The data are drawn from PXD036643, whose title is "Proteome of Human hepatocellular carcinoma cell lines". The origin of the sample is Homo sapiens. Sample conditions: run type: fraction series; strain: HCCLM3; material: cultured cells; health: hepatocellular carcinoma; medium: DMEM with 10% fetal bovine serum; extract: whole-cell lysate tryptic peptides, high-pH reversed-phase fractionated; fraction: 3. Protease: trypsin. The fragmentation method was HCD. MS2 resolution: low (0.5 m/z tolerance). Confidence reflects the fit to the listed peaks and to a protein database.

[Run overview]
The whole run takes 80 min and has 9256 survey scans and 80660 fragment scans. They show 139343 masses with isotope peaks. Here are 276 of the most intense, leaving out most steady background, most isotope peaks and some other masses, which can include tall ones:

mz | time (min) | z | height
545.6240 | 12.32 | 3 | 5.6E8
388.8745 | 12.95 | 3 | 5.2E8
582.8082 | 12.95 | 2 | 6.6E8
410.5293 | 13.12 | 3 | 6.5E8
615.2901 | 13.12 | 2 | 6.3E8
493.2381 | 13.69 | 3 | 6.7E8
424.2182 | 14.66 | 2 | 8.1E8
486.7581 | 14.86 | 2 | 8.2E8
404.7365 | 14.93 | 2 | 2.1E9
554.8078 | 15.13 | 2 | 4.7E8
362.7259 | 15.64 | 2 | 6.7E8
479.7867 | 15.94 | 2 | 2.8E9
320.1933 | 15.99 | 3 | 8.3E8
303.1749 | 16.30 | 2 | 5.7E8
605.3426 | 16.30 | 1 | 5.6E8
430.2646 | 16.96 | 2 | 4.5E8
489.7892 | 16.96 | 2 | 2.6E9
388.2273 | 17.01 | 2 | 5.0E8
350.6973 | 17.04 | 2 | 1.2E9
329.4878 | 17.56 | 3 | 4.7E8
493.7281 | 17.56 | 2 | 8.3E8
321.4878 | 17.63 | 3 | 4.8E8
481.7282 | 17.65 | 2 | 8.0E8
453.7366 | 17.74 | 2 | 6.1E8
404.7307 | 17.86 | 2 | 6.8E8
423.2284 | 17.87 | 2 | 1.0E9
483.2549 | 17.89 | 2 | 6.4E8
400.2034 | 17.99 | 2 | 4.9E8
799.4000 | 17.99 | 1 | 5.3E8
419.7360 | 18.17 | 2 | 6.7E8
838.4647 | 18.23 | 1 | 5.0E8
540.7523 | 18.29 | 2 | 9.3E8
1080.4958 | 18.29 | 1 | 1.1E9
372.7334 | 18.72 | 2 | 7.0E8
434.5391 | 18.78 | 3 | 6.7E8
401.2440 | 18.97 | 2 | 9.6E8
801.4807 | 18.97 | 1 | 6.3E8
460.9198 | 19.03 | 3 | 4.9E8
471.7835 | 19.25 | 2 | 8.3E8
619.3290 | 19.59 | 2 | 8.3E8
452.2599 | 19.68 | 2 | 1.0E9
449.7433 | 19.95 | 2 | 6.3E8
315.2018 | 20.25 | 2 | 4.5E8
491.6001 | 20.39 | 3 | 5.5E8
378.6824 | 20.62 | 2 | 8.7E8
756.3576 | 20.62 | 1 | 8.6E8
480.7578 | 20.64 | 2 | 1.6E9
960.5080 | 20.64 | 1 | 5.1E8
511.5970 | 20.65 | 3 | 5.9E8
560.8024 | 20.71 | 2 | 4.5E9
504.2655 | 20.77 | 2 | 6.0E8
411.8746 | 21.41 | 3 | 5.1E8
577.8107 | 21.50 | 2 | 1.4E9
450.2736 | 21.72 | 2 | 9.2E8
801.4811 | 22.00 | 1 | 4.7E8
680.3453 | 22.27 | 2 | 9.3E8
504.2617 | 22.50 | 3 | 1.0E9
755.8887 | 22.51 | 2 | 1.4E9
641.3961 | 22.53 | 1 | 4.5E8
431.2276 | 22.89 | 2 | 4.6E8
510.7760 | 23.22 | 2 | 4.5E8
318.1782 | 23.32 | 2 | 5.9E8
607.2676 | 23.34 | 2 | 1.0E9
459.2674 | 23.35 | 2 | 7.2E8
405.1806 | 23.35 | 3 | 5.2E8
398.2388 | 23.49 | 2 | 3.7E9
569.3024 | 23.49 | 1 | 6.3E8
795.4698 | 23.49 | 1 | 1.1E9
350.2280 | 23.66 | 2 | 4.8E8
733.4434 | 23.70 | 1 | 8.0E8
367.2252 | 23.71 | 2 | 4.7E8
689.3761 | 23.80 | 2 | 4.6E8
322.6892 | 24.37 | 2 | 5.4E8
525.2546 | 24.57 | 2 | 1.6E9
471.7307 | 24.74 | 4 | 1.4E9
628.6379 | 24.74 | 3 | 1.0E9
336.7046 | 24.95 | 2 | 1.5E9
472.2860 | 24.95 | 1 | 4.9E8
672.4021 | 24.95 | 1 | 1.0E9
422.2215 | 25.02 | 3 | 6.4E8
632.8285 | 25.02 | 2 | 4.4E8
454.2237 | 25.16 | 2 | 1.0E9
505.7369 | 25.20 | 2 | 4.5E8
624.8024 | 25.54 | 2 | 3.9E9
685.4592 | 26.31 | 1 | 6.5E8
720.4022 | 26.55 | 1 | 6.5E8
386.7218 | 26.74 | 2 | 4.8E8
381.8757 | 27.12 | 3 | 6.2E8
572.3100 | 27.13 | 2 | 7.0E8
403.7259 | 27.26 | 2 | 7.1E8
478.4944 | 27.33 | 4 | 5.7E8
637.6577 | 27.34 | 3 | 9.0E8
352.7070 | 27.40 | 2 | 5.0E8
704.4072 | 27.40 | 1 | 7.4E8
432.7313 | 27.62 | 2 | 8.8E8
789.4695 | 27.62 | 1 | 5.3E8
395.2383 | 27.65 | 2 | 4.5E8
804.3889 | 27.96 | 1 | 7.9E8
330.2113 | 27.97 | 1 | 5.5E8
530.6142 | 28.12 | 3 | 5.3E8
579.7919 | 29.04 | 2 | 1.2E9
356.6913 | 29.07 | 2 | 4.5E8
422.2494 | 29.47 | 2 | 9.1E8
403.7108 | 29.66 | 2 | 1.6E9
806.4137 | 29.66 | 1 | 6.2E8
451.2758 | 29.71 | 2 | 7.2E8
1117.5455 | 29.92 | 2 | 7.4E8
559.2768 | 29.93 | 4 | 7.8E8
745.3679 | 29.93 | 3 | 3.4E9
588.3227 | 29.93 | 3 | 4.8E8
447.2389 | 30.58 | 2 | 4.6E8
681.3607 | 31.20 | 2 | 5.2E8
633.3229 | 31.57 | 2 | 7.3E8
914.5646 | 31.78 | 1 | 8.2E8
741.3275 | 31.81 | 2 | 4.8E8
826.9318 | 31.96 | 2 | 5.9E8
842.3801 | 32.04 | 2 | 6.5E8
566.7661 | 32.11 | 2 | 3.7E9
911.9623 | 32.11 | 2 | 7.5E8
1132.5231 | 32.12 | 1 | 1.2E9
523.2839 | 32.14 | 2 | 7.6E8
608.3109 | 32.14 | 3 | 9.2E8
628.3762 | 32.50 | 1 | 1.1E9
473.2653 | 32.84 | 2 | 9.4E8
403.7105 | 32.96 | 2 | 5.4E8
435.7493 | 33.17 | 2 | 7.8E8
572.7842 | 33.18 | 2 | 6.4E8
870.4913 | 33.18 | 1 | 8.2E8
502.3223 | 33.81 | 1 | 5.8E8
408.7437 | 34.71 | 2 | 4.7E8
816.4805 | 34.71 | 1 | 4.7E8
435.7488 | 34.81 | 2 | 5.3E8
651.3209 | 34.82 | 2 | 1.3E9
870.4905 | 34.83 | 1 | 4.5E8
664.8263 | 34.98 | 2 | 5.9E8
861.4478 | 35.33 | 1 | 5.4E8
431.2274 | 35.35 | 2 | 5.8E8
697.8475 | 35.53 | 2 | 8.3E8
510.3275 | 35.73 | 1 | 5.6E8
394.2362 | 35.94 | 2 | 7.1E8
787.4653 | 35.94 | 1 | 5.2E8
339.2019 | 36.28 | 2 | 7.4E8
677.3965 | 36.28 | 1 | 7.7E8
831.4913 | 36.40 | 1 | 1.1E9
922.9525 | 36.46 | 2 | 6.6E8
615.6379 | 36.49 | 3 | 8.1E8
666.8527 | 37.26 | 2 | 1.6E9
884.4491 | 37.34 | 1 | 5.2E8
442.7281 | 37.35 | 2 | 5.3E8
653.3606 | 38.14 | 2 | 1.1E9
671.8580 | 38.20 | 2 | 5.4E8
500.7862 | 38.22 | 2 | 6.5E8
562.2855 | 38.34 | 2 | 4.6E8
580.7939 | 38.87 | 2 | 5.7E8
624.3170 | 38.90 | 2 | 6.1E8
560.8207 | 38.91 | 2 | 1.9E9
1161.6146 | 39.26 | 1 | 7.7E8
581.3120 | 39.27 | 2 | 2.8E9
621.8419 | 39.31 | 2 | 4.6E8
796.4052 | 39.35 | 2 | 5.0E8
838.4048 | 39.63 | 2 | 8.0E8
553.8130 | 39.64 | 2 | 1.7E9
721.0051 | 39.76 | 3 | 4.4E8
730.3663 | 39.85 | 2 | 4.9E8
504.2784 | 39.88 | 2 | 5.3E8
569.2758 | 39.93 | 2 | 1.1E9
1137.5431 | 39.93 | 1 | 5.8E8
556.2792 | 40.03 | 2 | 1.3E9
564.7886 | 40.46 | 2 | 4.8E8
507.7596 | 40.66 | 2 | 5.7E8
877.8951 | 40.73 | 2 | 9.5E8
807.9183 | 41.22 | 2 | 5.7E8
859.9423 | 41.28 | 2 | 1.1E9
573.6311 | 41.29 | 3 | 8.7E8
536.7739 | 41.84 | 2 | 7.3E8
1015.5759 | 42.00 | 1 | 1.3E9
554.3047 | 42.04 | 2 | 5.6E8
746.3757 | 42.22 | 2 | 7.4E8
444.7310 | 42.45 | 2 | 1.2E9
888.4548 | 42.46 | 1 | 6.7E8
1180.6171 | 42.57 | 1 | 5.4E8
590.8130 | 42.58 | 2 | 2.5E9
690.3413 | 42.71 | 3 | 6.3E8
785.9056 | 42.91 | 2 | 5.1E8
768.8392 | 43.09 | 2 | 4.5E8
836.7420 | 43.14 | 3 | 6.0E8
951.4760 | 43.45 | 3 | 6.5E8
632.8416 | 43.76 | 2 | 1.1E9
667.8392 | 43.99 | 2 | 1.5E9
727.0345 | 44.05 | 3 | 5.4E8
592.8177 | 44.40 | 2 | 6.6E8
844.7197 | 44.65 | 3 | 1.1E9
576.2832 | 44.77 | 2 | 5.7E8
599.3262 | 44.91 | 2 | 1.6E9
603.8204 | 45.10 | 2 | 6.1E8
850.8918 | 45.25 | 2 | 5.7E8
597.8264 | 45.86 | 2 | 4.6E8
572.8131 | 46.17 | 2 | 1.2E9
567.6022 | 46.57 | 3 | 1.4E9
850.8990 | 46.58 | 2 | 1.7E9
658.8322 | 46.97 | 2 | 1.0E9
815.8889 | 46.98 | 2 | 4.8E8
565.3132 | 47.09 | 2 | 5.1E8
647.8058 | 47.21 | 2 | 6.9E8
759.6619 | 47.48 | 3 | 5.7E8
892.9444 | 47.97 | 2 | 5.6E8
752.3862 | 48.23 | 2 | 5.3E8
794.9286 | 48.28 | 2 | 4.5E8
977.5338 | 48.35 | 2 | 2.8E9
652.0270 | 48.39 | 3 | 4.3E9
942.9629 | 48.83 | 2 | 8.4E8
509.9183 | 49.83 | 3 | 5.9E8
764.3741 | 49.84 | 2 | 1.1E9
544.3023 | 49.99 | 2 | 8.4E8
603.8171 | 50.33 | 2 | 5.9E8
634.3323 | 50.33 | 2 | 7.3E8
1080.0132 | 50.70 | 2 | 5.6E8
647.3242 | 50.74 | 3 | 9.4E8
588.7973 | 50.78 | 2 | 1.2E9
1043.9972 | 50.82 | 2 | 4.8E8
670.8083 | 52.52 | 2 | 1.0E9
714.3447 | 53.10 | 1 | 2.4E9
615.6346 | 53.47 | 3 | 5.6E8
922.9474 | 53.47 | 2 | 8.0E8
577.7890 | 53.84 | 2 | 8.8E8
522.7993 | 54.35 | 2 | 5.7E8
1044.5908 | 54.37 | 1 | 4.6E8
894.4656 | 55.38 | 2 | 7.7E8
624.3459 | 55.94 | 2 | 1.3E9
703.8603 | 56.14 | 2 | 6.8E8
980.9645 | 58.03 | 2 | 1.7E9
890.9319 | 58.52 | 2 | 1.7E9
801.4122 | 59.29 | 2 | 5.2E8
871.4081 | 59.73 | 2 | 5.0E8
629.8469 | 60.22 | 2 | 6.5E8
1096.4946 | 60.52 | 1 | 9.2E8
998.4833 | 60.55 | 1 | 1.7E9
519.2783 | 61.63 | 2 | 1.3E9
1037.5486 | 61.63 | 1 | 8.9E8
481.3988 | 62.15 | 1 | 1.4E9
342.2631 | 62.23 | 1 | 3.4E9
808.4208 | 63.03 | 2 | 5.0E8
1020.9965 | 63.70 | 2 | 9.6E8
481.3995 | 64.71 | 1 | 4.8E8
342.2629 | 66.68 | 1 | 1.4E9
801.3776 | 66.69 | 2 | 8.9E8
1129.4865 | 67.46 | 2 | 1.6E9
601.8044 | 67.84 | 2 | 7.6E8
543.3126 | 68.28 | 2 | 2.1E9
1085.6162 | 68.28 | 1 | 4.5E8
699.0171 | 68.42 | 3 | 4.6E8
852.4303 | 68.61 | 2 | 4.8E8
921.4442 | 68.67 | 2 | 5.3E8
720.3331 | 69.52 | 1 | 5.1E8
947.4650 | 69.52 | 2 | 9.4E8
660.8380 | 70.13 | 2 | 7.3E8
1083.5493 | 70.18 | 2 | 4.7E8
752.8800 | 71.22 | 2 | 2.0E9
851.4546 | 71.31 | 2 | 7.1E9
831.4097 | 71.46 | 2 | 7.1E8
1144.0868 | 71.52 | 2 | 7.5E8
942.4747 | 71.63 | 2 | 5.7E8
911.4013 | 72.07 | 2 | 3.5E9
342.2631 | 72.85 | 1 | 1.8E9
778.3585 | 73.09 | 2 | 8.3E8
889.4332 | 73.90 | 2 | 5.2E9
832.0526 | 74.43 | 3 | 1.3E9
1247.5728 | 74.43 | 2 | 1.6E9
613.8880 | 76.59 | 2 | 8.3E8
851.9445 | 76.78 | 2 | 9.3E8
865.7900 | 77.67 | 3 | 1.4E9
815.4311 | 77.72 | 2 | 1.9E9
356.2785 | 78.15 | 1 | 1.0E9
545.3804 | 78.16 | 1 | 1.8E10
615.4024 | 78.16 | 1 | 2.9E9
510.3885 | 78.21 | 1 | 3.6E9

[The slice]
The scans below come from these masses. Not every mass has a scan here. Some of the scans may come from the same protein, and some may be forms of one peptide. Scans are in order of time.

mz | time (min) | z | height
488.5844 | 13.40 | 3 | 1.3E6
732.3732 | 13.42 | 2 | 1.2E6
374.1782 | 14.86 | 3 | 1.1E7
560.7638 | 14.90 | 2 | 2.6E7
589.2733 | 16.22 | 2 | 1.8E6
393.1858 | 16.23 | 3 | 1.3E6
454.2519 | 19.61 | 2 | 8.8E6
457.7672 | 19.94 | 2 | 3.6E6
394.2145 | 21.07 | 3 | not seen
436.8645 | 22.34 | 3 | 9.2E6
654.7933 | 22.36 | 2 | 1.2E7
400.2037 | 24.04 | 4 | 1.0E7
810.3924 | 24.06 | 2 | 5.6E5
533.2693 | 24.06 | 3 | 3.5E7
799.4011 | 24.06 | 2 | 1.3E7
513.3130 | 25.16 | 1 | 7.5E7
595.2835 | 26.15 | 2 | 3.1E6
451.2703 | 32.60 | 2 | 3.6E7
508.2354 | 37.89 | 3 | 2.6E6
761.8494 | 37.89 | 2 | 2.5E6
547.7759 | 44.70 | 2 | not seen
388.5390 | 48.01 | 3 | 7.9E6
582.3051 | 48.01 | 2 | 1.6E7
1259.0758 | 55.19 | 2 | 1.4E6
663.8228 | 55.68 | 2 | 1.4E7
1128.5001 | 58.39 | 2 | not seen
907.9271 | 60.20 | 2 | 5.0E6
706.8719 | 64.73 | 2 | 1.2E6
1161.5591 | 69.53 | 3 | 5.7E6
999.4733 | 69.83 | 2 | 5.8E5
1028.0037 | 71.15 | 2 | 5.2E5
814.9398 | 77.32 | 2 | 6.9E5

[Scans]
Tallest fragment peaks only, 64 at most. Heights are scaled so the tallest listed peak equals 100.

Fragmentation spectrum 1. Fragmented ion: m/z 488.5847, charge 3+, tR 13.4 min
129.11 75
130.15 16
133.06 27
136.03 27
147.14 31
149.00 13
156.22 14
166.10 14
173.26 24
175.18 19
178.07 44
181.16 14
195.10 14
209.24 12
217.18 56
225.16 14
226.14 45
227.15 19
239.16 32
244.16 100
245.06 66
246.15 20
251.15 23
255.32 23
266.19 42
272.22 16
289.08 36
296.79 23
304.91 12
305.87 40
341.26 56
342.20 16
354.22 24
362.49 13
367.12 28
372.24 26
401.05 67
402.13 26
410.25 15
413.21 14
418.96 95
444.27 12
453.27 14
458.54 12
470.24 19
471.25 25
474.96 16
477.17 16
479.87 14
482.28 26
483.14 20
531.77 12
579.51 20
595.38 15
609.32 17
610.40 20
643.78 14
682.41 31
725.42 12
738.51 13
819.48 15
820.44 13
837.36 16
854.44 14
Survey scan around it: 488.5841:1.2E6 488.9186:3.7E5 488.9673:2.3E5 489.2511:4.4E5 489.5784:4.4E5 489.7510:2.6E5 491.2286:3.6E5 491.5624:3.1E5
Matched peaks: y1 at 147.14 | y2 at 244.16 | y3 at 372.24 | y4²⁺ at 255.32 | y5 at 610.40 | y5²⁺ at 305.87 | y6 at 725.42 | y9²⁺ at 531.77 | b2 at 289.08 | b7 at 854.44 | y1-H2O at 129.11 | y2-H2O at 226.14 | a1 at 133.06 | y3-H2O or y6-H2O²⁺ at 354.22
Leading candidate: C(cam)QLHSLDTHKPK, 0.99

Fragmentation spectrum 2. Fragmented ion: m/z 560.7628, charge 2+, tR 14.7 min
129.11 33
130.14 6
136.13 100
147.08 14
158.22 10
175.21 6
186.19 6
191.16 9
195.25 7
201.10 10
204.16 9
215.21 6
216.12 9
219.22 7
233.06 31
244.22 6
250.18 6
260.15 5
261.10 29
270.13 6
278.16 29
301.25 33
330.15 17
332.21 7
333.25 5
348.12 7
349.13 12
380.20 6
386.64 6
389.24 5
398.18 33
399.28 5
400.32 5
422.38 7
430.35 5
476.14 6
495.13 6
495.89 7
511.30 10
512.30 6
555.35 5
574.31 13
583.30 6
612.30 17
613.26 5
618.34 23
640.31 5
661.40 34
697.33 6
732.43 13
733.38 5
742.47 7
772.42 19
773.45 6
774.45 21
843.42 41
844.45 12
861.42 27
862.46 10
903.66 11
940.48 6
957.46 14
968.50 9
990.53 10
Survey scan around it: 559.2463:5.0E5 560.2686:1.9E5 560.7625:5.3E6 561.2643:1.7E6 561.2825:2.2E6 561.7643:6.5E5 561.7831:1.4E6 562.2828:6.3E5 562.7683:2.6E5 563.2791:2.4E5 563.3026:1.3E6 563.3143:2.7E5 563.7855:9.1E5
Matched peaks: y1 at 147.08 | y2 at 204.16 | y4 at 398.18 | y5 at 511.30 | y6 at 612.30 | y7 at 772.42 | y7²⁺ at 386.64 | y8 at 843.42 | y9 at 957.46 | b2 at 278.16 | b3 at 349.13 | y1-H2O at 129.11 | y2-H2O at 186.19 | y3-NH3 at 244.22 | y4-H2O at 380.20 | y9-NH3 at 940.48 | b2-H2O at 260.15 | b3-NH3 at 332.21 | a2 at 250.18 | y3 or b2-NH3 at 261.10 | y4 iso1 at 399.28 | y6 iso1 at 613.26 | y7 iso1 at 773.45 | y8 iso1 at 844.45
Leading candidate: YNAC(cam)TLHGGK, 0.99

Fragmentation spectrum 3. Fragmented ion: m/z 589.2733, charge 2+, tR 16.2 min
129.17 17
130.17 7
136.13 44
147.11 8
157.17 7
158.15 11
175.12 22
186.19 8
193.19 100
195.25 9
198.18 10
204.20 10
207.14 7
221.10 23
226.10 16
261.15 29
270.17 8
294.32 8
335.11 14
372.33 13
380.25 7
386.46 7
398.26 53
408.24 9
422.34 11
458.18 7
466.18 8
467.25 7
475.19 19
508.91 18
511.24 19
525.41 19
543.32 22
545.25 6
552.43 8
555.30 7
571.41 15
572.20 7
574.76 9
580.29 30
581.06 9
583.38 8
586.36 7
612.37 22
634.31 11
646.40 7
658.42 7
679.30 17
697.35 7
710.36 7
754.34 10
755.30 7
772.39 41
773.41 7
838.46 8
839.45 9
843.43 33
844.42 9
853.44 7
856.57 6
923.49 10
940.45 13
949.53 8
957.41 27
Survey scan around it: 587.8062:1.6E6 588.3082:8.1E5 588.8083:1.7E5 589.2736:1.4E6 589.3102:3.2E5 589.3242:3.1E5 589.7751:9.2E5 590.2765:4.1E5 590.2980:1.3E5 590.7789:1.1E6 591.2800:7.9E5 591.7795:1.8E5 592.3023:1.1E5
Compared with scan 2, this peptide measures about 57.02 Da heavier. The peaks in common include scan 2's y1, y2, y4, y5, y6, y7 and y8. Moved by the same mass: scan 2's b2 to 335.11 (b3 here).
Matched peaks: y1 at 147.11 | y2 at 204.20 | y3 at 261.15 | y4 at 398.26 | y5 at 511.24 | y6 at 612.37 | y7 at 772.39 | y8 at 843.43 | y8²⁺ at 422.34 | b2 at 221.10 | b3 at 335.11 | y1-H2O at 129.17 | y2-H2O at 186.19 | y4-H2O at 380.25 | y7-H2O at 754.34 | y9-NH3 at 940.45 | a2 at 193.19 | y9 or b9-NH3 at 957.41 | prec-H2O²⁺ at 580.29 | Y immonium at 136.13 | y7 iso1 at 773.41 | y8 iso1 at 844.42
Leading candidate: GYNAC(cam)TLHGGK, 0.99

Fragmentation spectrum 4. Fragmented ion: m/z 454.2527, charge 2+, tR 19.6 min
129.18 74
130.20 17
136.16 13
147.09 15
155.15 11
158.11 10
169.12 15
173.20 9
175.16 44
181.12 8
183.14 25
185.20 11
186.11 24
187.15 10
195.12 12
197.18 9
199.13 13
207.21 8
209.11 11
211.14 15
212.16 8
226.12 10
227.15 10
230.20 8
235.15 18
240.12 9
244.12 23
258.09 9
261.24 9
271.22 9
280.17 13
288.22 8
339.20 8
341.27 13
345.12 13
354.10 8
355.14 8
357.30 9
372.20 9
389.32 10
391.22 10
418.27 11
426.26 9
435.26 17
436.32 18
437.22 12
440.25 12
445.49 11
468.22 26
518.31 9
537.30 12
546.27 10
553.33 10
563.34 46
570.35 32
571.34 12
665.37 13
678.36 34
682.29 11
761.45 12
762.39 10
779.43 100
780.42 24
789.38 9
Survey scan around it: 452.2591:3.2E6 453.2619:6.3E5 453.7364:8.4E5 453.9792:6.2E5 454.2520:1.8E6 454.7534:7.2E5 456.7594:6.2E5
Matched peaks: y1 at 147.09 | y3 at 345.12 | y5 at 553.33 | y6 at 682.29 | y7 at 779.43 | b2 at 226.12 | b3 at 355.14 | b4 at 426.26 | b5 at 563.34 | b7 at 761.45 | y1-H2O at 129.18 | y2-H2O at 230.20 | b2-NH3 at 209.11 | b5-NH3 at 546.27 | prec-H2O²⁺ at 445.49 | y7 iso1 at 780.42
Leading candidate: KPEAHPTK, 0.95

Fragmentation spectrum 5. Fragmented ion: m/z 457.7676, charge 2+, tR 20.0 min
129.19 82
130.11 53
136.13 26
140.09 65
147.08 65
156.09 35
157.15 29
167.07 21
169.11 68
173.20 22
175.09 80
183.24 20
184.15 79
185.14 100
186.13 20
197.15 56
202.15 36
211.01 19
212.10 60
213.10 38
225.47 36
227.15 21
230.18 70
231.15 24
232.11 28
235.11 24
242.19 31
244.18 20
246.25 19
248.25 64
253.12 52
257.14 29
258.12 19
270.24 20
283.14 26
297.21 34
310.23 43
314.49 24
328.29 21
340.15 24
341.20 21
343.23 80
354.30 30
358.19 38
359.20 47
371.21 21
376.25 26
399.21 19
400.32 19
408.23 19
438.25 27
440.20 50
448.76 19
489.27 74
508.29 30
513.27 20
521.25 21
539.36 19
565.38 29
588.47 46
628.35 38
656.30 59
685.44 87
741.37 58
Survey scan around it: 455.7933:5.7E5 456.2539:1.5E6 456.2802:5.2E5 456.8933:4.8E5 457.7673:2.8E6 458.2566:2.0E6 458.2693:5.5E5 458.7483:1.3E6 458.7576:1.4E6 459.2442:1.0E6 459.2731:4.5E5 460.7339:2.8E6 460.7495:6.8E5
Matched peaks: y1 at 147.08 | y2 at 248.25 | y3 at 376.25 | y4 at 489.27 | y5 at 588.47 | y6 at 685.44 | y6²⁺ at 343.23 | b2 at 230.18 | b5 at 539.36 | y1-H2O at 129.19 | b2-H2O at 212.10 | b4-H2O at 408.23 | b5-H2O at 521.25 | a2 at 202.15 | prec-H2O²⁺ at 448.76
Leading candidate: QTPVLQTK, 0.99

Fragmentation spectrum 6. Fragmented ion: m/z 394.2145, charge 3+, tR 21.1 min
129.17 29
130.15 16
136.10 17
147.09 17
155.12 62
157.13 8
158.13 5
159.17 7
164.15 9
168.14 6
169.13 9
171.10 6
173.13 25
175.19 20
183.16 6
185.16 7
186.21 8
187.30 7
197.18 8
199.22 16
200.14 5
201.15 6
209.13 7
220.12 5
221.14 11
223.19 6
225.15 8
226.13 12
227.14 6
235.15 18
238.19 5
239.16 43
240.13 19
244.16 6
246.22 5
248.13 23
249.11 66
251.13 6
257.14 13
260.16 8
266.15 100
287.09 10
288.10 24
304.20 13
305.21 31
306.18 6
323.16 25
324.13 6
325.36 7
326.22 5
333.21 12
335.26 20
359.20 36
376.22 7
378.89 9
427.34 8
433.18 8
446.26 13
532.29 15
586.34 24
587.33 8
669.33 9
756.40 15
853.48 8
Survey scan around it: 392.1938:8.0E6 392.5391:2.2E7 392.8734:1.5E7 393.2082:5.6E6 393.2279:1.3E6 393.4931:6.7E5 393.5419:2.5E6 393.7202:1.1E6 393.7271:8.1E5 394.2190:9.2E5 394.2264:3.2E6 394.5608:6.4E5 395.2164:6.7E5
Matched peaks: y1 at 175.19 | y2 at 304.20 | y3 at 433.18 | y4 at 532.29 | y5 at 669.33 | y5²⁺ at 335.26 | y6 at 756.40 | y6²⁺ at 378.89 | y7 at 853.48 | y7²⁺ at 427.34 | b5²⁺ at 257.14 | b6²⁺ at 325.36 | y1-H2O at 157.13 | y2-NH3 at 287.09 | b2-H2O at 209.13 | a2 at 199.22
Leading candidate: IITPSHVEER, 0.99

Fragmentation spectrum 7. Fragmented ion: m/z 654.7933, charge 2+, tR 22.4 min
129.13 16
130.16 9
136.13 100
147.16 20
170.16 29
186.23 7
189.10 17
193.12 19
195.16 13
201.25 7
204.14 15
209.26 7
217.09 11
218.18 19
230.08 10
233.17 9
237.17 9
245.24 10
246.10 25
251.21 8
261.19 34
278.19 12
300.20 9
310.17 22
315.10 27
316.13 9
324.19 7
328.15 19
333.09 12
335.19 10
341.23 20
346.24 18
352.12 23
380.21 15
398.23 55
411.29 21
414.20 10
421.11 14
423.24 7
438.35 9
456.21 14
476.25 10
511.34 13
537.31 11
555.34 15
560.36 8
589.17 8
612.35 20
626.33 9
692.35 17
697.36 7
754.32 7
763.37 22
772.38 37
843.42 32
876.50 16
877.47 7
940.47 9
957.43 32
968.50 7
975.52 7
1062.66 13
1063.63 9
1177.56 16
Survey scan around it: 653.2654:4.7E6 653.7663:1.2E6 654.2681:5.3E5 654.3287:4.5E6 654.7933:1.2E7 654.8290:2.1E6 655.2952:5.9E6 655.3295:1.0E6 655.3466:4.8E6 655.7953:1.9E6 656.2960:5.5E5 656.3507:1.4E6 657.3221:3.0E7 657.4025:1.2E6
Relative to scan 3, the neutral mass is about 131.04 Da heavier. The peaks in common include scan 3's y1, y2, y3, y4, y5, y6, y7 and y8. Moved by the same mass: that scan's b2 to 352.12 (b3 here).
Matched peaks: y1 at 147.16 | y2 at 204.14 | y3 at 261.19 | y4 at 398.23 | y5 at 511.34 | y6 at 612.35 | y7 at 772.38 | y8 at 843.42 | y9 at 957.43 | y11 at 1177.56 | y11²⁺ at 589.17 | b2 at 189.10 | b3 at 352.12 | b5 at 537.31 | b6 at 697.36 | y1-H2O at 129.13 | y2-H2O at 186.23 | y4-H2O at 380.21 | y7-H2O at 754.32 | y9-NH3 at 940.47 | a3 at 324.19 | Y immonium at 136.13
Leading candidate: MGYNAC(cam)TLHGGK, 0.99

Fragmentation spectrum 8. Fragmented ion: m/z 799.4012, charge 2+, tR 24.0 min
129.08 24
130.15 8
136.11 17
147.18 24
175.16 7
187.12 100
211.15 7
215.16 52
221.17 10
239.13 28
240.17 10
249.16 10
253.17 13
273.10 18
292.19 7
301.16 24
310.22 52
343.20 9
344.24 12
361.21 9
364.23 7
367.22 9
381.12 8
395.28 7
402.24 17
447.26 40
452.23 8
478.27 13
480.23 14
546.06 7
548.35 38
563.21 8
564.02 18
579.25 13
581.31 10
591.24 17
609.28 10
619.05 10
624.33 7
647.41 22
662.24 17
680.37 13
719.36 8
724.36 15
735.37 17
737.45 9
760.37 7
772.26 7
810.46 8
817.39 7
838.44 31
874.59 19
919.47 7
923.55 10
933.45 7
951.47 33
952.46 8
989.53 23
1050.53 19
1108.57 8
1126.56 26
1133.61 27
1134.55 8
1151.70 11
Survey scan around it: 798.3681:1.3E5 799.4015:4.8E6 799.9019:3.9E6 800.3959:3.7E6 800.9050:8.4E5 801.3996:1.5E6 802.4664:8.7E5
Matched peaks: y1 at 147.18 | y2 at 310.22 | y3 at 447.26 | y4 at 548.35 | y5 at 647.41 | y6 at 760.37 | y7 at 874.59 | y8 at 989.53 | y9 at 1126.56 | y9²⁺ at 564.02 | b2 at 215.16 | b3 at 344.24 | b5 at 609.28 | b6 at 724.36 | b7 at 838.44 | b8 at 951.47 | b9 at 1050.53 | b10 at 1151.70 | y1-H2O at 129.08 | y2-H2O at 292.19 | y9-H2O at 1108.57 | b5-H2O at 591.24 | b8-H2O at 933.45 | b10-H2O at 1133.61 | a2 at 187.12 | a5 at 581.31 | a7 at 810.46 | Y immonium at 136.11 | b8 iso1 at 952.46
Leading candidate: TLEQHDNIVTHYK, 0.99

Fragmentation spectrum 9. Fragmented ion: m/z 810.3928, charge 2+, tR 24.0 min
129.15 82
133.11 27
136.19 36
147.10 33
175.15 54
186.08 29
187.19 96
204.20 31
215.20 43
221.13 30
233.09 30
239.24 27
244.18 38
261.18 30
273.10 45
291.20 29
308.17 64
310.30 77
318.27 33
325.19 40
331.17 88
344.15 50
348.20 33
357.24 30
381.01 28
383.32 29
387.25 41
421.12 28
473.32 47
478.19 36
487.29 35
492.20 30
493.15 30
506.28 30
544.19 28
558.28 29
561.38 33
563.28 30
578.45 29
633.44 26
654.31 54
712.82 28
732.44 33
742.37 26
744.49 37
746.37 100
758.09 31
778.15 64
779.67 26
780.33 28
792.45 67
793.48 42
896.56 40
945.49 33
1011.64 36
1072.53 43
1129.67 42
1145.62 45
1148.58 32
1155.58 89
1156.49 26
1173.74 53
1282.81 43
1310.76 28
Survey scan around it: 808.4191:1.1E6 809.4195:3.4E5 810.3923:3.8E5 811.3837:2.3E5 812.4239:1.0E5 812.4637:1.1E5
Relative to scan 8, the neutral mass is about 21.98 Da heavier. Recurring here: that scan's b2, b3, y1 and y2. Moved by the same mass: that scan's b6 to 746.37, b9 to 1072.53, b10 to 1173.74, y8 to 1011.64, y9 to 1148.58.
Matched peaks: y1 at 147.10 | y2 at 310.30 | y6²⁺ at 381.01 | y8 at 1011.64 | y8²⁺ at 506.28 | y9 at 1148.58 | b2 at 215.20 | b3 at 344.15 | b6 at 746.37 | b8²⁺ at 487.29 | b9 at 1072.53 | b10 at 1173.74 | b11 at 1310.76 | y1-H2O at 129.15 | b10-H2O at 1155.58 | a2 at 187.19 | Y immonium at 136.19 | b10-H2O iso1 at 1156.49
Leading candidate: TLEQHDNIVTHYK and a sodium ion in place of a proton (+21.982 Da), position not fixed by the fragments, 0.90

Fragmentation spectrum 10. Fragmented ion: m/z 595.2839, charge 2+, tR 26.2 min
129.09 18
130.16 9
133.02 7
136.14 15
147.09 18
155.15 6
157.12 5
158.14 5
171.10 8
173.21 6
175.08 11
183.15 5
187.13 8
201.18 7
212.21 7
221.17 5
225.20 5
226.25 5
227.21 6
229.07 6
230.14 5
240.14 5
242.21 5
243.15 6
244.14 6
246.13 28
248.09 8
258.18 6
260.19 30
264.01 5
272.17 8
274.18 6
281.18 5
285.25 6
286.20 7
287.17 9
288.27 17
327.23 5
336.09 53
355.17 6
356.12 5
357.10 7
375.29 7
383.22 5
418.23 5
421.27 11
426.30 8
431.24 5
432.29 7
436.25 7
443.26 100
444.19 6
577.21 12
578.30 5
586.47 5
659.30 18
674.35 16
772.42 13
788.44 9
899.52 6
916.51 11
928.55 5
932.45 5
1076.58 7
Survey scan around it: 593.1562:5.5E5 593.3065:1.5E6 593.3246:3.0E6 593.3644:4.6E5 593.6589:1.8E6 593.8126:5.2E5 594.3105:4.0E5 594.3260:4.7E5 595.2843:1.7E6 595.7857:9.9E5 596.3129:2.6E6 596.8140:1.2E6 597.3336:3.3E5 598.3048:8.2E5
Matched peaks: y1 at 175.08 | y4 at 443.26 | y6 at 659.30 | y7 at 772.42 | y8 at 932.45 | y10 at 1076.58 | b2 at 171.10 | b3 at 258.18 | b4 at 418.23 | y1-H2O at 157.12 | y1-NH3 at 158.14 | y2-NH3 at 272.17 | y4-NH3 at 426.30 | b3-H2O at 240.14 | y4 iso1 at 444.19
Leading candidate: LGSC(cam)ITDPGNR, 0.99

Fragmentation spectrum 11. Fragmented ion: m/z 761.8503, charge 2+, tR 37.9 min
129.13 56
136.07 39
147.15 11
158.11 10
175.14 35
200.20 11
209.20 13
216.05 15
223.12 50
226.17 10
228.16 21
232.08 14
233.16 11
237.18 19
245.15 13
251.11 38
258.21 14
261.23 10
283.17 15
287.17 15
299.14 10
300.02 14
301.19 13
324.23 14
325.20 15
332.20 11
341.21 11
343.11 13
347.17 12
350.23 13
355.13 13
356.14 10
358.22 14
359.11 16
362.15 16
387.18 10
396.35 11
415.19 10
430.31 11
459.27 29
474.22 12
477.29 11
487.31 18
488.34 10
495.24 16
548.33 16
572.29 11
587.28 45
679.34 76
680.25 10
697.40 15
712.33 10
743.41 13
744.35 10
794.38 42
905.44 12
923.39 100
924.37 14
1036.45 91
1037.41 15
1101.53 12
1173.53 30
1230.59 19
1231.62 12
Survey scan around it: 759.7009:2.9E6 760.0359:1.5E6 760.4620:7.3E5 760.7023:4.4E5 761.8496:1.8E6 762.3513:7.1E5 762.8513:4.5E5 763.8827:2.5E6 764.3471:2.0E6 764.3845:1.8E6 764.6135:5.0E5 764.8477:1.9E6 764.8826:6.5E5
Matched peaks: y1 at 175.14 | y4 at 477.29 | y5 at 548.33 | y6 at 679.34 | y7 at 794.38 | y8 at 923.39 | y9 at 1036.45 | y10 at 1173.53 | y10²⁺ at 587.28 | b2 at 251.11 | b3 at 350.23 | b4 at 487.31 | y1-NH3 at 158.11 | y2-NH3 at 245.15 | y3-H2O at 358.22 | y8-H2O at 905.44 | b3-H2O at 332.20 | a2 at 223.12 | a5 at 572.29 | a4 or y4-H2O at 459.27 | y6 iso1 at 680.25 | y8 iso1 at 924.37 | y9 iso1 at 1037.41
Leading candidate: YSVHLEDMATNSR, 0.99

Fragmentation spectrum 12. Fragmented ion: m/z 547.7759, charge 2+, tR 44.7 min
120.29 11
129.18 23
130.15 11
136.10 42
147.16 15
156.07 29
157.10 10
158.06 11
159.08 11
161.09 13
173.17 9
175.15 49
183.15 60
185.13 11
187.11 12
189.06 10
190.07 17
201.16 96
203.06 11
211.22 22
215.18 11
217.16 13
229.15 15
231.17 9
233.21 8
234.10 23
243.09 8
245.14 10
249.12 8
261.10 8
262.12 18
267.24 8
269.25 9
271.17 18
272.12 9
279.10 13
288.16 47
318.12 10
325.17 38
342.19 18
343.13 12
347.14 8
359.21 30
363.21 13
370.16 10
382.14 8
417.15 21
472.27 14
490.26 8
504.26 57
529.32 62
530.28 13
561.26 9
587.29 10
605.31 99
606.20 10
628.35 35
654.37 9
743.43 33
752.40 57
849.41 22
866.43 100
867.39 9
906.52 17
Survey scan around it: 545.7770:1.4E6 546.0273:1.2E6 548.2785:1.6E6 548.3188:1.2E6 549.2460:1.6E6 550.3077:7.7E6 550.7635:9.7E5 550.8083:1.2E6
Matched peaks: y1 at 175.15 | y2 at 288.16 | y3 at 417.15 | y4 at 504.26 | y5 at 605.31 | y6 at 752.40 | y7 at 866.43 | b2 at 229.15 | b3 at 343.13 | b4 at 490.26 | y1-NH3 at 158.06 | y2-NH3 at 271.17 | y5-H2O at 587.29 | y7-NH3 at 849.41 | b3-H2O at 325.17 | b4-H2O at 472.27 | a2 at 201.16 | y5 iso1 at 606.20 | y7 iso1 at 867.39
Leading candidate: EVNFTSELR, 0.99

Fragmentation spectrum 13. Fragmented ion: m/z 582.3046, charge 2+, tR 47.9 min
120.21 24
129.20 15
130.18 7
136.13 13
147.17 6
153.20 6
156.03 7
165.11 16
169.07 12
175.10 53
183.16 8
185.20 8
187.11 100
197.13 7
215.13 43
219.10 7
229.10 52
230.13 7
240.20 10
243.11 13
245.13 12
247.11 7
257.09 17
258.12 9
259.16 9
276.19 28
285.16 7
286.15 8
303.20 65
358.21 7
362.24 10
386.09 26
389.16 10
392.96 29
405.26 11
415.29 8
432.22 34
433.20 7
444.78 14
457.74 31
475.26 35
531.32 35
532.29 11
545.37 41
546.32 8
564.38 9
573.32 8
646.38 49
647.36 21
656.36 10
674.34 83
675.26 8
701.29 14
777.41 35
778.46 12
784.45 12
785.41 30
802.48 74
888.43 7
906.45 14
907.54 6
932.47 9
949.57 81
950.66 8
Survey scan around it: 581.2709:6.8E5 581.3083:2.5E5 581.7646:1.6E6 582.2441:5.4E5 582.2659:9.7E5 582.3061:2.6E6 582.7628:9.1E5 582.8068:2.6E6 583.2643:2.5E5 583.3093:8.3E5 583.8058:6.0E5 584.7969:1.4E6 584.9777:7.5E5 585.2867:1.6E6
Matched peaks: y1 at 175.10 | y2 at 303.20 | y3 at 432.22 | y4 at 545.37 | y5 at 674.34 | y6 at 802.48 | y7 at 949.57 | y7²⁺ at 475.26 | b2 at 215.13 | b3 at 362.24 | y2-H2O at 285.16 | y2-NH3 at 286.15 | y3-NH3 at 415.29 | y5-H2O at 656.36 | y6-H2O at 784.45 | y7-NH3 at 932.47 | b2-H2O at 197.13 | a2 at 187.11 | prec-H2O²⁺ at 573.32 | F immonium at 120.21 | y3 iso1 at 433.20 | y4 iso1 at 546.32 | y5 iso1 at 675.26 | y7 iso1 at 950.66
Leading candidate: DVFQELEKR, 0.99

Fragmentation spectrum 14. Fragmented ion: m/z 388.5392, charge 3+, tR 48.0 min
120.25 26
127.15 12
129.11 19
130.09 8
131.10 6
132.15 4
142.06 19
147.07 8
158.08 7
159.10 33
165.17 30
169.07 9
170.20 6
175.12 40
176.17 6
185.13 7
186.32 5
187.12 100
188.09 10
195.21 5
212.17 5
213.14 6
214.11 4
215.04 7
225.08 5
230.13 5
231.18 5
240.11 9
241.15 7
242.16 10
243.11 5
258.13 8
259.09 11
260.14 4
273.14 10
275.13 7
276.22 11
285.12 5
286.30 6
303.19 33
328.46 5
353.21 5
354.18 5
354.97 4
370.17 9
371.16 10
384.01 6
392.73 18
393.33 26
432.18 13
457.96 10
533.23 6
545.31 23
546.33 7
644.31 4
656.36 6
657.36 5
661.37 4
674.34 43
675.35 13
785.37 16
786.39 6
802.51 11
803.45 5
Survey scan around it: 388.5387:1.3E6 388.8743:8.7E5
The same neutral mass as scan 13, at another charge and at about the same time. The peaks in common include scan 13's b2, y1, y2, y3, y4, y5 and y6.
Matched peaks: y1 at 175.12 | y2 at 303.19 | y3 at 432.18 | y4 at 545.31 | y4²⁺ at 273.14 | y5 at 674.34 | y6 at 802.51 | b2 at 215.04 | y1-NH3 at 158.08 | y5-H2O at 656.36 | y6-NH3 at 785.37 | y6-H2O²⁺ at 392.73 | a2 at 187.12 | y4 iso1 at 546.33 | y5 iso1 at 675.35 | y6-NH3 iso1 at 786.39 | y6 iso1 at 803.45
Leading candidate: DVFQELEKR, 0.99

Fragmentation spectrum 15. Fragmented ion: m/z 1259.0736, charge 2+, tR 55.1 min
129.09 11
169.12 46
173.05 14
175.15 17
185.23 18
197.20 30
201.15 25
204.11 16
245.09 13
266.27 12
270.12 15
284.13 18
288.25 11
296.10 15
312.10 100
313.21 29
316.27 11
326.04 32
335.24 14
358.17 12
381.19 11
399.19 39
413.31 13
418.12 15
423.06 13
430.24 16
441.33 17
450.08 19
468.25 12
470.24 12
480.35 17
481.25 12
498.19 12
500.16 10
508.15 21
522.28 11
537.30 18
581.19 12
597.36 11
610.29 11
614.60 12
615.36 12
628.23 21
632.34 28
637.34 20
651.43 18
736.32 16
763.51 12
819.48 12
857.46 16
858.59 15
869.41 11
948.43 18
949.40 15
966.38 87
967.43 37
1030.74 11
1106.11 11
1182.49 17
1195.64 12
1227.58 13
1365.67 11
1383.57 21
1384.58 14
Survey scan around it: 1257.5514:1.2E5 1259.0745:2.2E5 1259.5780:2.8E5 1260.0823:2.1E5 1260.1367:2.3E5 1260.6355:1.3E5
Matched peaks: y2 at 204.11 | y3 at 335.24 | y4 at 450.08 | y5 at 537.30 | y6 at 651.43 | y8 at 869.41 | y9 at 966.38 | y11 at 1182.49 | y13 at 1383.57 | b2 at 201.15 | b3 at 288.25 | y1-H2O at 129.09 | y9-H2O at 948.43 | b3-H2O at 270.12 | a2 at 173.05 | y9 iso1 at 967.43 | y13 iso1 at 1384.58
Leading candidate: SLSPVDPVEPISNSEPSMNSDMGK, 0.90

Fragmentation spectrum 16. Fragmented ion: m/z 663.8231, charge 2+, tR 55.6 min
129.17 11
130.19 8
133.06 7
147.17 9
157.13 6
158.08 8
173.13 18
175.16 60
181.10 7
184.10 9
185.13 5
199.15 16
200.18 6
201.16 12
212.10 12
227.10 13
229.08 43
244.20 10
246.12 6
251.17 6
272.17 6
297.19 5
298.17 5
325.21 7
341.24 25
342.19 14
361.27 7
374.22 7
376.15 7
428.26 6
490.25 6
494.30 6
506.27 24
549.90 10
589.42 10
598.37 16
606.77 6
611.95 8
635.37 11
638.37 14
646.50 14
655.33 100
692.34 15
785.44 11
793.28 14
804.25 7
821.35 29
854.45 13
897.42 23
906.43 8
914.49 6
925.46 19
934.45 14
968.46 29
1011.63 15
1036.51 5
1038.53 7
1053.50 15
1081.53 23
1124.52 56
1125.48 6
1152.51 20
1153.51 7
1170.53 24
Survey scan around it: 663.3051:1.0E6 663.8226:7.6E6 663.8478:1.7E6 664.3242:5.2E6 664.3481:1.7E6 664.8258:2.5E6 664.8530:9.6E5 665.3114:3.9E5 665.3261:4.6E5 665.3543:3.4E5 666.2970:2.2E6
Matched peaks: y1 at 175.16 | y2 at 246.12 | y4 at 506.27 | y5 at 635.37 | y8 at 914.49 | y10²⁺ at 549.90 | y11²⁺ at 606.77 | b2 at 229.08 | b3 at 342.19 | b7 at 692.34 | b8 at 821.35 | b9 at 934.45 | b10 at 1081.53 | b11 at 1152.51 | y1-H2O at 157.13 | y1-NH3 at 158.08 | y3-NH3 at 376.15 | y8-NH3 at 897.42 | y9-NH3 at 968.46 | b2-NH3 at 212.10 | b3-NH3 at 325.21 | b8-NH3 at 804.25 | a2 at 201.16 | a9 at 906.43 | a10 at 1053.50 | a11 at 1124.52 | b11 iso1 at 1153.51
Leading candidate: NNLAGAEELFAR with a sodium ion in place of a proton (+21.982 Da) (unlocalised), 0.90

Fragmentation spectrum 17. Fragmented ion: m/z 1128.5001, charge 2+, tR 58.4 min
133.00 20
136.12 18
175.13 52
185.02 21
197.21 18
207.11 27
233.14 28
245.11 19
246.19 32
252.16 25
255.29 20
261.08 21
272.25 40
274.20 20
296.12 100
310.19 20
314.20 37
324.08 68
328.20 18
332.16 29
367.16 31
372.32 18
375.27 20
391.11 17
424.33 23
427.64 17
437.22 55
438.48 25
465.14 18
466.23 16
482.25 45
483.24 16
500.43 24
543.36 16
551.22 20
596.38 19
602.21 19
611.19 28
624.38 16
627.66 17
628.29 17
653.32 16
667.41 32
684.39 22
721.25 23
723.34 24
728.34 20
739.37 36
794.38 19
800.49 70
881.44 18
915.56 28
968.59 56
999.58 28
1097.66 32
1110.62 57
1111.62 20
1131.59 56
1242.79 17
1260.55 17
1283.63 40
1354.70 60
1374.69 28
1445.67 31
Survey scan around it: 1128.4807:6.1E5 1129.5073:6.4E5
Matched peaks: y1 at 175.13 | y2 at 272.25 | y7 at 800.49 | y8 at 915.56 | y10 at 1131.59 | y11 at 1260.55 | y12 at 1374.69 | y13 at 1445.67 | y13²⁺ at 723.34 | b2 at 324.08 | b3 at 437.22 | y2-NH3 at 255.29 | b7-NH3 at 794.38 | a1 at 133.00 | a2 at 296.12 | Y immonium at 136.12
Leading candidate: C(cam)YLFGGLANESEDSNNNVPR, 0.99

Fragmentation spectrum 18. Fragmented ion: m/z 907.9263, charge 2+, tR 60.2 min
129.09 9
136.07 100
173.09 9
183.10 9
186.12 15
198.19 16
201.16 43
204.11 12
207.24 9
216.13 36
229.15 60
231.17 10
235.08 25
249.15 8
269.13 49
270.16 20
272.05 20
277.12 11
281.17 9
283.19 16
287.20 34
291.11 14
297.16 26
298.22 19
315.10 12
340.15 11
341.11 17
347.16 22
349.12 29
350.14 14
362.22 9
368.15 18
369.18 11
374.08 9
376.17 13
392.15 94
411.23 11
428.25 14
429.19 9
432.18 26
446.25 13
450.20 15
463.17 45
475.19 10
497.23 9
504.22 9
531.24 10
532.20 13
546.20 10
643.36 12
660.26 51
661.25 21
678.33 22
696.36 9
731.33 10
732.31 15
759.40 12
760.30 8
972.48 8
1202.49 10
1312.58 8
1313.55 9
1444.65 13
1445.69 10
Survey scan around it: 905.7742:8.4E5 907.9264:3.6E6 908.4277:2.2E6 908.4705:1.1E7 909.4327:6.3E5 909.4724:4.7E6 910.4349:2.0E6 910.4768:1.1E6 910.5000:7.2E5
Matched peaks: no ion series assigned
Leading candidate: unassigned

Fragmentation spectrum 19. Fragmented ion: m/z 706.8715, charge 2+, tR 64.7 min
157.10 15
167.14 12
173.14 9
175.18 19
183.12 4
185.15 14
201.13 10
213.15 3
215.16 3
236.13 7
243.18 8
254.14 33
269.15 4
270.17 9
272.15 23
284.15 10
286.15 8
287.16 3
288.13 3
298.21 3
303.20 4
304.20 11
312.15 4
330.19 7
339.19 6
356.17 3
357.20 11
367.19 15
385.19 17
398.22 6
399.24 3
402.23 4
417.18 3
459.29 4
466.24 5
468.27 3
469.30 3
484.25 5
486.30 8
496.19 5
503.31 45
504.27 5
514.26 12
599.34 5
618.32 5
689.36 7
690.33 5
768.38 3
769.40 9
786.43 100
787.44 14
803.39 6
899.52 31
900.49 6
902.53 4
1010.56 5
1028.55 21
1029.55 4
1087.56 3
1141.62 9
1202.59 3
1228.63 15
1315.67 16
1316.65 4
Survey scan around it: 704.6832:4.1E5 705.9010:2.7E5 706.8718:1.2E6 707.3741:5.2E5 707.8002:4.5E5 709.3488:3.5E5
Matched peaks: y1 at 175.18 | y2 at 303.20 | y3 at 402.23 | y4 at 503.31 | y5 at 618.32 | y6 at 689.36 | y7 at 786.43 | y8 at 899.52 | y9 at 1028.55 | y10 at 1141.62 | y11 at 1228.63 | y12 at 1315.67 | b2 at 185.15 | b3 at 272.15 | b4 at 385.19 | b5 at 514.26 | y2-NH3 at 286.15 | y7-H2O at 768.38 | y7-NH3 at 769.40 | y9-H2O at 1010.56 | b2-H2O at 167.14 | b3-H2O at 254.14 | b4-H2O at 367.19 | b5-H2O at 496.19 | a4 at 357.20 | a6 at 599.34 | a2 or y1-H2O at 157.10 | a5 or y4-NH3 at 486.30 | y4 iso1 at 504.27 | y7 iso1 at 787.44 | y8 iso1 at 900.49 | y9 iso1 at 1029.55 | y12 iso1 at 1316.65
Leading candidate: PSSLELPADTVQR, 0.99

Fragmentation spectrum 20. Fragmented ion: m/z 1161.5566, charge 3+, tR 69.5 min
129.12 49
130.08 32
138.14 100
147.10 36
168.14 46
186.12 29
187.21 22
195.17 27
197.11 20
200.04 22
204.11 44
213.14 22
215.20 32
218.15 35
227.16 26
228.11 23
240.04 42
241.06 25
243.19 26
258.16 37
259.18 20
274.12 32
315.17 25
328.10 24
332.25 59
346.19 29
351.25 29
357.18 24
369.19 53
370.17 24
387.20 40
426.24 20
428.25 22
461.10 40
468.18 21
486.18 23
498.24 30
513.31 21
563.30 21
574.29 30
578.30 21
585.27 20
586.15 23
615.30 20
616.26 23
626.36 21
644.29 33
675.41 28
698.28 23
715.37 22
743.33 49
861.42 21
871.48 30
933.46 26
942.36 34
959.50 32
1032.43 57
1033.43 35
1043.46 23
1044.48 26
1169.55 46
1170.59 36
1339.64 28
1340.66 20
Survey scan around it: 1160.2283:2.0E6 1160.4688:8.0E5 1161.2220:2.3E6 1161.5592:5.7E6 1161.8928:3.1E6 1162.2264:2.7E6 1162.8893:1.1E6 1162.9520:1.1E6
Matched peaks: y1 at 147.10 | y2 at 218.15 | y3 at 332.25 | y4 at 461.10 | y5 at 574.29 | y6 at 675.41 | y7 at 861.42 | y9 at 1032.43 | y10 at 1169.55 | y12 at 1339.64 | b2 at 258.16 | b3 at 387.20 | b5 at 644.29 | b6 at 743.33 | b7 at 871.48 | b8 at 942.36 | b9 at 1043.46 | y1-H2O at 129.12 | y2-H2O at 200.04 | y3-NH3 at 315.17 | b3-H2O at 369.19 | b4-NH3 at 498.24 | b5-H2O at 626.36 | a5 at 616.26 | a6 at 715.37 | y10²⁺ or y16³⁺ at 585.27 | y9 iso1 at 1033.43 | y10 iso1 at 1170.59 | y12 iso1 at 1340.66
Leading candidate: KEEQEVQATLESEEVDLNAGLHGNWTLENAK as its M+1 isotope, 0.45; alternatively KEEQEVQATLESEEVDLN(deam)AGLHGNWTLENAK, 0.25; alternatively KEEQEVQATLESEEVDLNAGLHGN(deam)WTLENAK, 0.05; alternatively another sequence or form, 0.25

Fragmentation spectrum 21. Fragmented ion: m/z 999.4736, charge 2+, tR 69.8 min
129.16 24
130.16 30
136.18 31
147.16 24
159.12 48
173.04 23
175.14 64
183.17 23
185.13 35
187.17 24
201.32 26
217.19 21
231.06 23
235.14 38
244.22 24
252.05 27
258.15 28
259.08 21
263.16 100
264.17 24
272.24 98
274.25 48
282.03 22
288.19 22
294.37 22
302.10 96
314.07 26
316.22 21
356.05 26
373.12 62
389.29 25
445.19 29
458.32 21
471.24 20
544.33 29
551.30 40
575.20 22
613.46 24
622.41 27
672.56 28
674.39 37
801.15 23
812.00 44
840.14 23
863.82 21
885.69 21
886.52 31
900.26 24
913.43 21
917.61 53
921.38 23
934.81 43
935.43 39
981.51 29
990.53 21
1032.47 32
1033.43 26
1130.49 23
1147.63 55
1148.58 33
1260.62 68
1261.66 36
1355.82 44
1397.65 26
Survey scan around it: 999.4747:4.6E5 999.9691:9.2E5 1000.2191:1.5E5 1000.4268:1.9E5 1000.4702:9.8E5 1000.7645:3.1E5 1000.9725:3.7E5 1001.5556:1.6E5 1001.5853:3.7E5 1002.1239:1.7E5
Matched peaks: y1 at 175.14 | y3 at 389.29 | y4 at 575.20 | y5 at 674.39 | y7 at 917.61 | y8 at 1032.47 | y9 at 1147.63 | y10 at 1260.62 | y11 at 1397.65 | b2 at 302.10 | b3 at 373.12 | y2-H2O at 258.15 | y9-NH3 at 1130.49 | a2 at 274.25 | a4 at 458.32 | W immonium at 159.12 | y8 iso1 at 1033.43 | y9 iso1 at 1148.58 | y10 iso1 at 1261.66
Leading candidate: DWALNHLDDNEVWITR as its M+1 isotope, 0.65; alternatively DWALN(deam)HLDDNEVWITR, 0.20

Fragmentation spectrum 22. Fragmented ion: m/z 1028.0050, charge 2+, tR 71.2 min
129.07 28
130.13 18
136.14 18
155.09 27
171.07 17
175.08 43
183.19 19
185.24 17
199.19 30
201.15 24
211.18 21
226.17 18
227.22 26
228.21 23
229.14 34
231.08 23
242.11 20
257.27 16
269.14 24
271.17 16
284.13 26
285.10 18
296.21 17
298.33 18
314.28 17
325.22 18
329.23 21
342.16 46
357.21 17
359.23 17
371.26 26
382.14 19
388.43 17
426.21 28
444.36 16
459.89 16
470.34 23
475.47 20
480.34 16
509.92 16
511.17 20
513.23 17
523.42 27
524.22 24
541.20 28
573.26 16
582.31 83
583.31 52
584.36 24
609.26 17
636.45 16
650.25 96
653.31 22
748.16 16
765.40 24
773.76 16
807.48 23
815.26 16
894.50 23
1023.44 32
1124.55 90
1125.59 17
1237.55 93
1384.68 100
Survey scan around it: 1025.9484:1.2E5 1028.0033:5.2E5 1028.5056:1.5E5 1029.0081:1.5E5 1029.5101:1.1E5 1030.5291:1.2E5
Matched peaks: y1 at 175.08 | y3 at 359.23 | y5 at 650.25 | y6 at 765.40 | y7 at 894.50 | y8 at 1023.44 | y9 at 1124.55 | y10 at 1237.55 | y11 at 1384.68 | y2-NH3 at 271.17 | y3-NH3 at 342.16 | y4-NH3 at 470.34 | b2-H2O at 199.19 | b4-H2O at 426.21 | b5-NH3 at 541.20 | b6-H2O at 653.31 | Y immonium at 136.14 | y9 iso1 at 1125.59
Leading candidate: ESLNNLFITEEDYQALR, 0.99

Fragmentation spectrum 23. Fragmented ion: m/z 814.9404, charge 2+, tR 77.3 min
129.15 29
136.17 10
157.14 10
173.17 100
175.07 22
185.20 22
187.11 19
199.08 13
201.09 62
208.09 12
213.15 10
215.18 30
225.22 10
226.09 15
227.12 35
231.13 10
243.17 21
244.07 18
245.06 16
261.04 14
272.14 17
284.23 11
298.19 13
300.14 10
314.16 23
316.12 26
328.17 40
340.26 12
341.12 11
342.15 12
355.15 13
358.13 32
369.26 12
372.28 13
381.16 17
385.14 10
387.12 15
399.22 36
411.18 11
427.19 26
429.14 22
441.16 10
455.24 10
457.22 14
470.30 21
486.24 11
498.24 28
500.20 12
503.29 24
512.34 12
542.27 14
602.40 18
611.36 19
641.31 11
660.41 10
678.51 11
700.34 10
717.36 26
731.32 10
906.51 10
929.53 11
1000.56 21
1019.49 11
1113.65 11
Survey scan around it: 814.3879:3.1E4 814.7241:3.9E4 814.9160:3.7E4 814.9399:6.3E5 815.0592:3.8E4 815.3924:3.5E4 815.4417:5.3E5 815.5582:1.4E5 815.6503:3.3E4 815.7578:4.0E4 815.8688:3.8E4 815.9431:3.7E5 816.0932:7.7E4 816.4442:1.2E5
Matched peaks: y1 at 175.07 | y6 at 731.32 | y8 at 1000.56 | b2 at 187.11 | b3 at 300.14 | b4 at 387.12 | y1-H2O at 157.14 | y3-H2O at 385.14 | y4-H2O at 486.24 | b4-H2O at 369.26 | b6-H2O at 611.36 | a3 at 272.14
Leading candidate: EGLSNQLRVQTEVR, 0.25; alternatively TVDLELEAQ(deam)IDILR, 0.20; alternatively another sequence or form, 0.55

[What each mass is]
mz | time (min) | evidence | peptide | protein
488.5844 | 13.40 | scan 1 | C(cam)QLHSLDTHKPK | GGNBP2
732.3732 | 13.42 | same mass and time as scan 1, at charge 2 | C(cam)QLHSLDTHKPK | GGNBP2
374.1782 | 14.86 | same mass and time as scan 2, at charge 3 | YNAC(cam)TLHGGK | DDX23
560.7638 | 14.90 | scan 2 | YNAC(cam)TLHGGK | DDX23
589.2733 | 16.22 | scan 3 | GYNAC(cam)TLHGGK | DDX23
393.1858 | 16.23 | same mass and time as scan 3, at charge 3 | GYNAC(cam)TLHGGK | DDX23
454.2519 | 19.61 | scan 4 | KPEAHPTK | LRGUK
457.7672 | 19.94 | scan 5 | QTPVLQTK | TPX2
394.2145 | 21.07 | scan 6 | IITPSHVEER | KYNU
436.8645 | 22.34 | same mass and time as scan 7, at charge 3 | MGYNAC(cam)TLHGGK | DDX23
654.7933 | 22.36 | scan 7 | MGYNAC(cam)TLHGGK | DDX23
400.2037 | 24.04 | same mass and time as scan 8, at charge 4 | TLEQHDNIVTHYK | USO1
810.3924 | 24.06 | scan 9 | TLEQHDNIVTHYK + a sodium ion in place of a proton (+21.982 Da) (site open) | USO1
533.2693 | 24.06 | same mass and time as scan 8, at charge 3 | TLEQHDNIVTHYK | USO1
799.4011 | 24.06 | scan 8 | TLEQHDNIVTHYK | USO1
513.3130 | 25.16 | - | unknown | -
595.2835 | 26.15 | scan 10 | LGSC(cam)ITDPGNR | GGNBP2
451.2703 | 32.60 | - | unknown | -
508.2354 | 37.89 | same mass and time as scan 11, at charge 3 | YSVHLEDMATNSR | VEZT
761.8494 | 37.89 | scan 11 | YSVHLEDMATNSR | VEZT
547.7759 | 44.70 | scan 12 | EVNFTSELR | TPX2
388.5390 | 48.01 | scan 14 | DVFQELEKR | KYNU
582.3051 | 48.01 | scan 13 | DVFQELEKR | KYNU
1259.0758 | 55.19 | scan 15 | SLSPVDPVEPISNSEPSMNSDMGK | VEZT
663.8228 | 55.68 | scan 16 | NNLAGAEELFAR, carrying a sodium ion in place of a proton (+21.982 Da) at an undetermined site | CLTC
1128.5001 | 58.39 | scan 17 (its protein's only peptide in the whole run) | C(cam)YLFGGLANESEDSNNNVPR | HCFC2 (rests on one peptide)
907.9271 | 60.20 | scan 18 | unknown | -
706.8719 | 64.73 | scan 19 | PSSLELPADTVQR | KYNU
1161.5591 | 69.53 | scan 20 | KEEQEVQATLESEEVDLNAGLHGNWTLENAK as its M+1 isotope (only a guess) | DHX9, if the peptide is right
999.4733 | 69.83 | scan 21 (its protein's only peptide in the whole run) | DWALNHLDDNEVWITR as its M+1 isotope (uncertain) | ACTR5 (rests on one peptide)
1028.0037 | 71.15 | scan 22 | ESLNNLFITEEDYQALR | CLTC
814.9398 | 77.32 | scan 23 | EGLSNQLRVQTEVR (only a guess) | -

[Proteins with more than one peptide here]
- Scans 1 and 10: 2 peptides of Gametogenetin-binding protein 2 (GGNBP2, Q9H3C7). These scans cover residues 162-173 and 551-561 of its 697 residues.
- Scans 2, 3 and 7: 3 peptides of Probable ATP-dependent RNA helicase DDX23 (DDX23, Q9BUQ8). These scans cover residues 687-698 of its 820 residues.
- Scans 5 and 12: 2 peptides of Targeting protein for Xklp2 (TPX2, Q9ULW0). These scans cover residues 280-288 and 368-375 of its 747 residues.
- Scans 6, 13, 14 and 19: 3 peptides of Kynureninase (KYNU, Q16719). These scans cover residues 3-15, 390-399 and 413-421 of its 465 residues.
- Scans 11 and 15: 2 peptides of Vezatin (VEZT, Q9HBM0). These scans cover residues 200-212 and 615-638 of its 779 residues.
- Scans 16 and 22: 2 peptides of Clathrin heavy chain 1 (CLTC, Q00610). These scans cover residues 355-366 and 1465-1481 of its 1675 residues.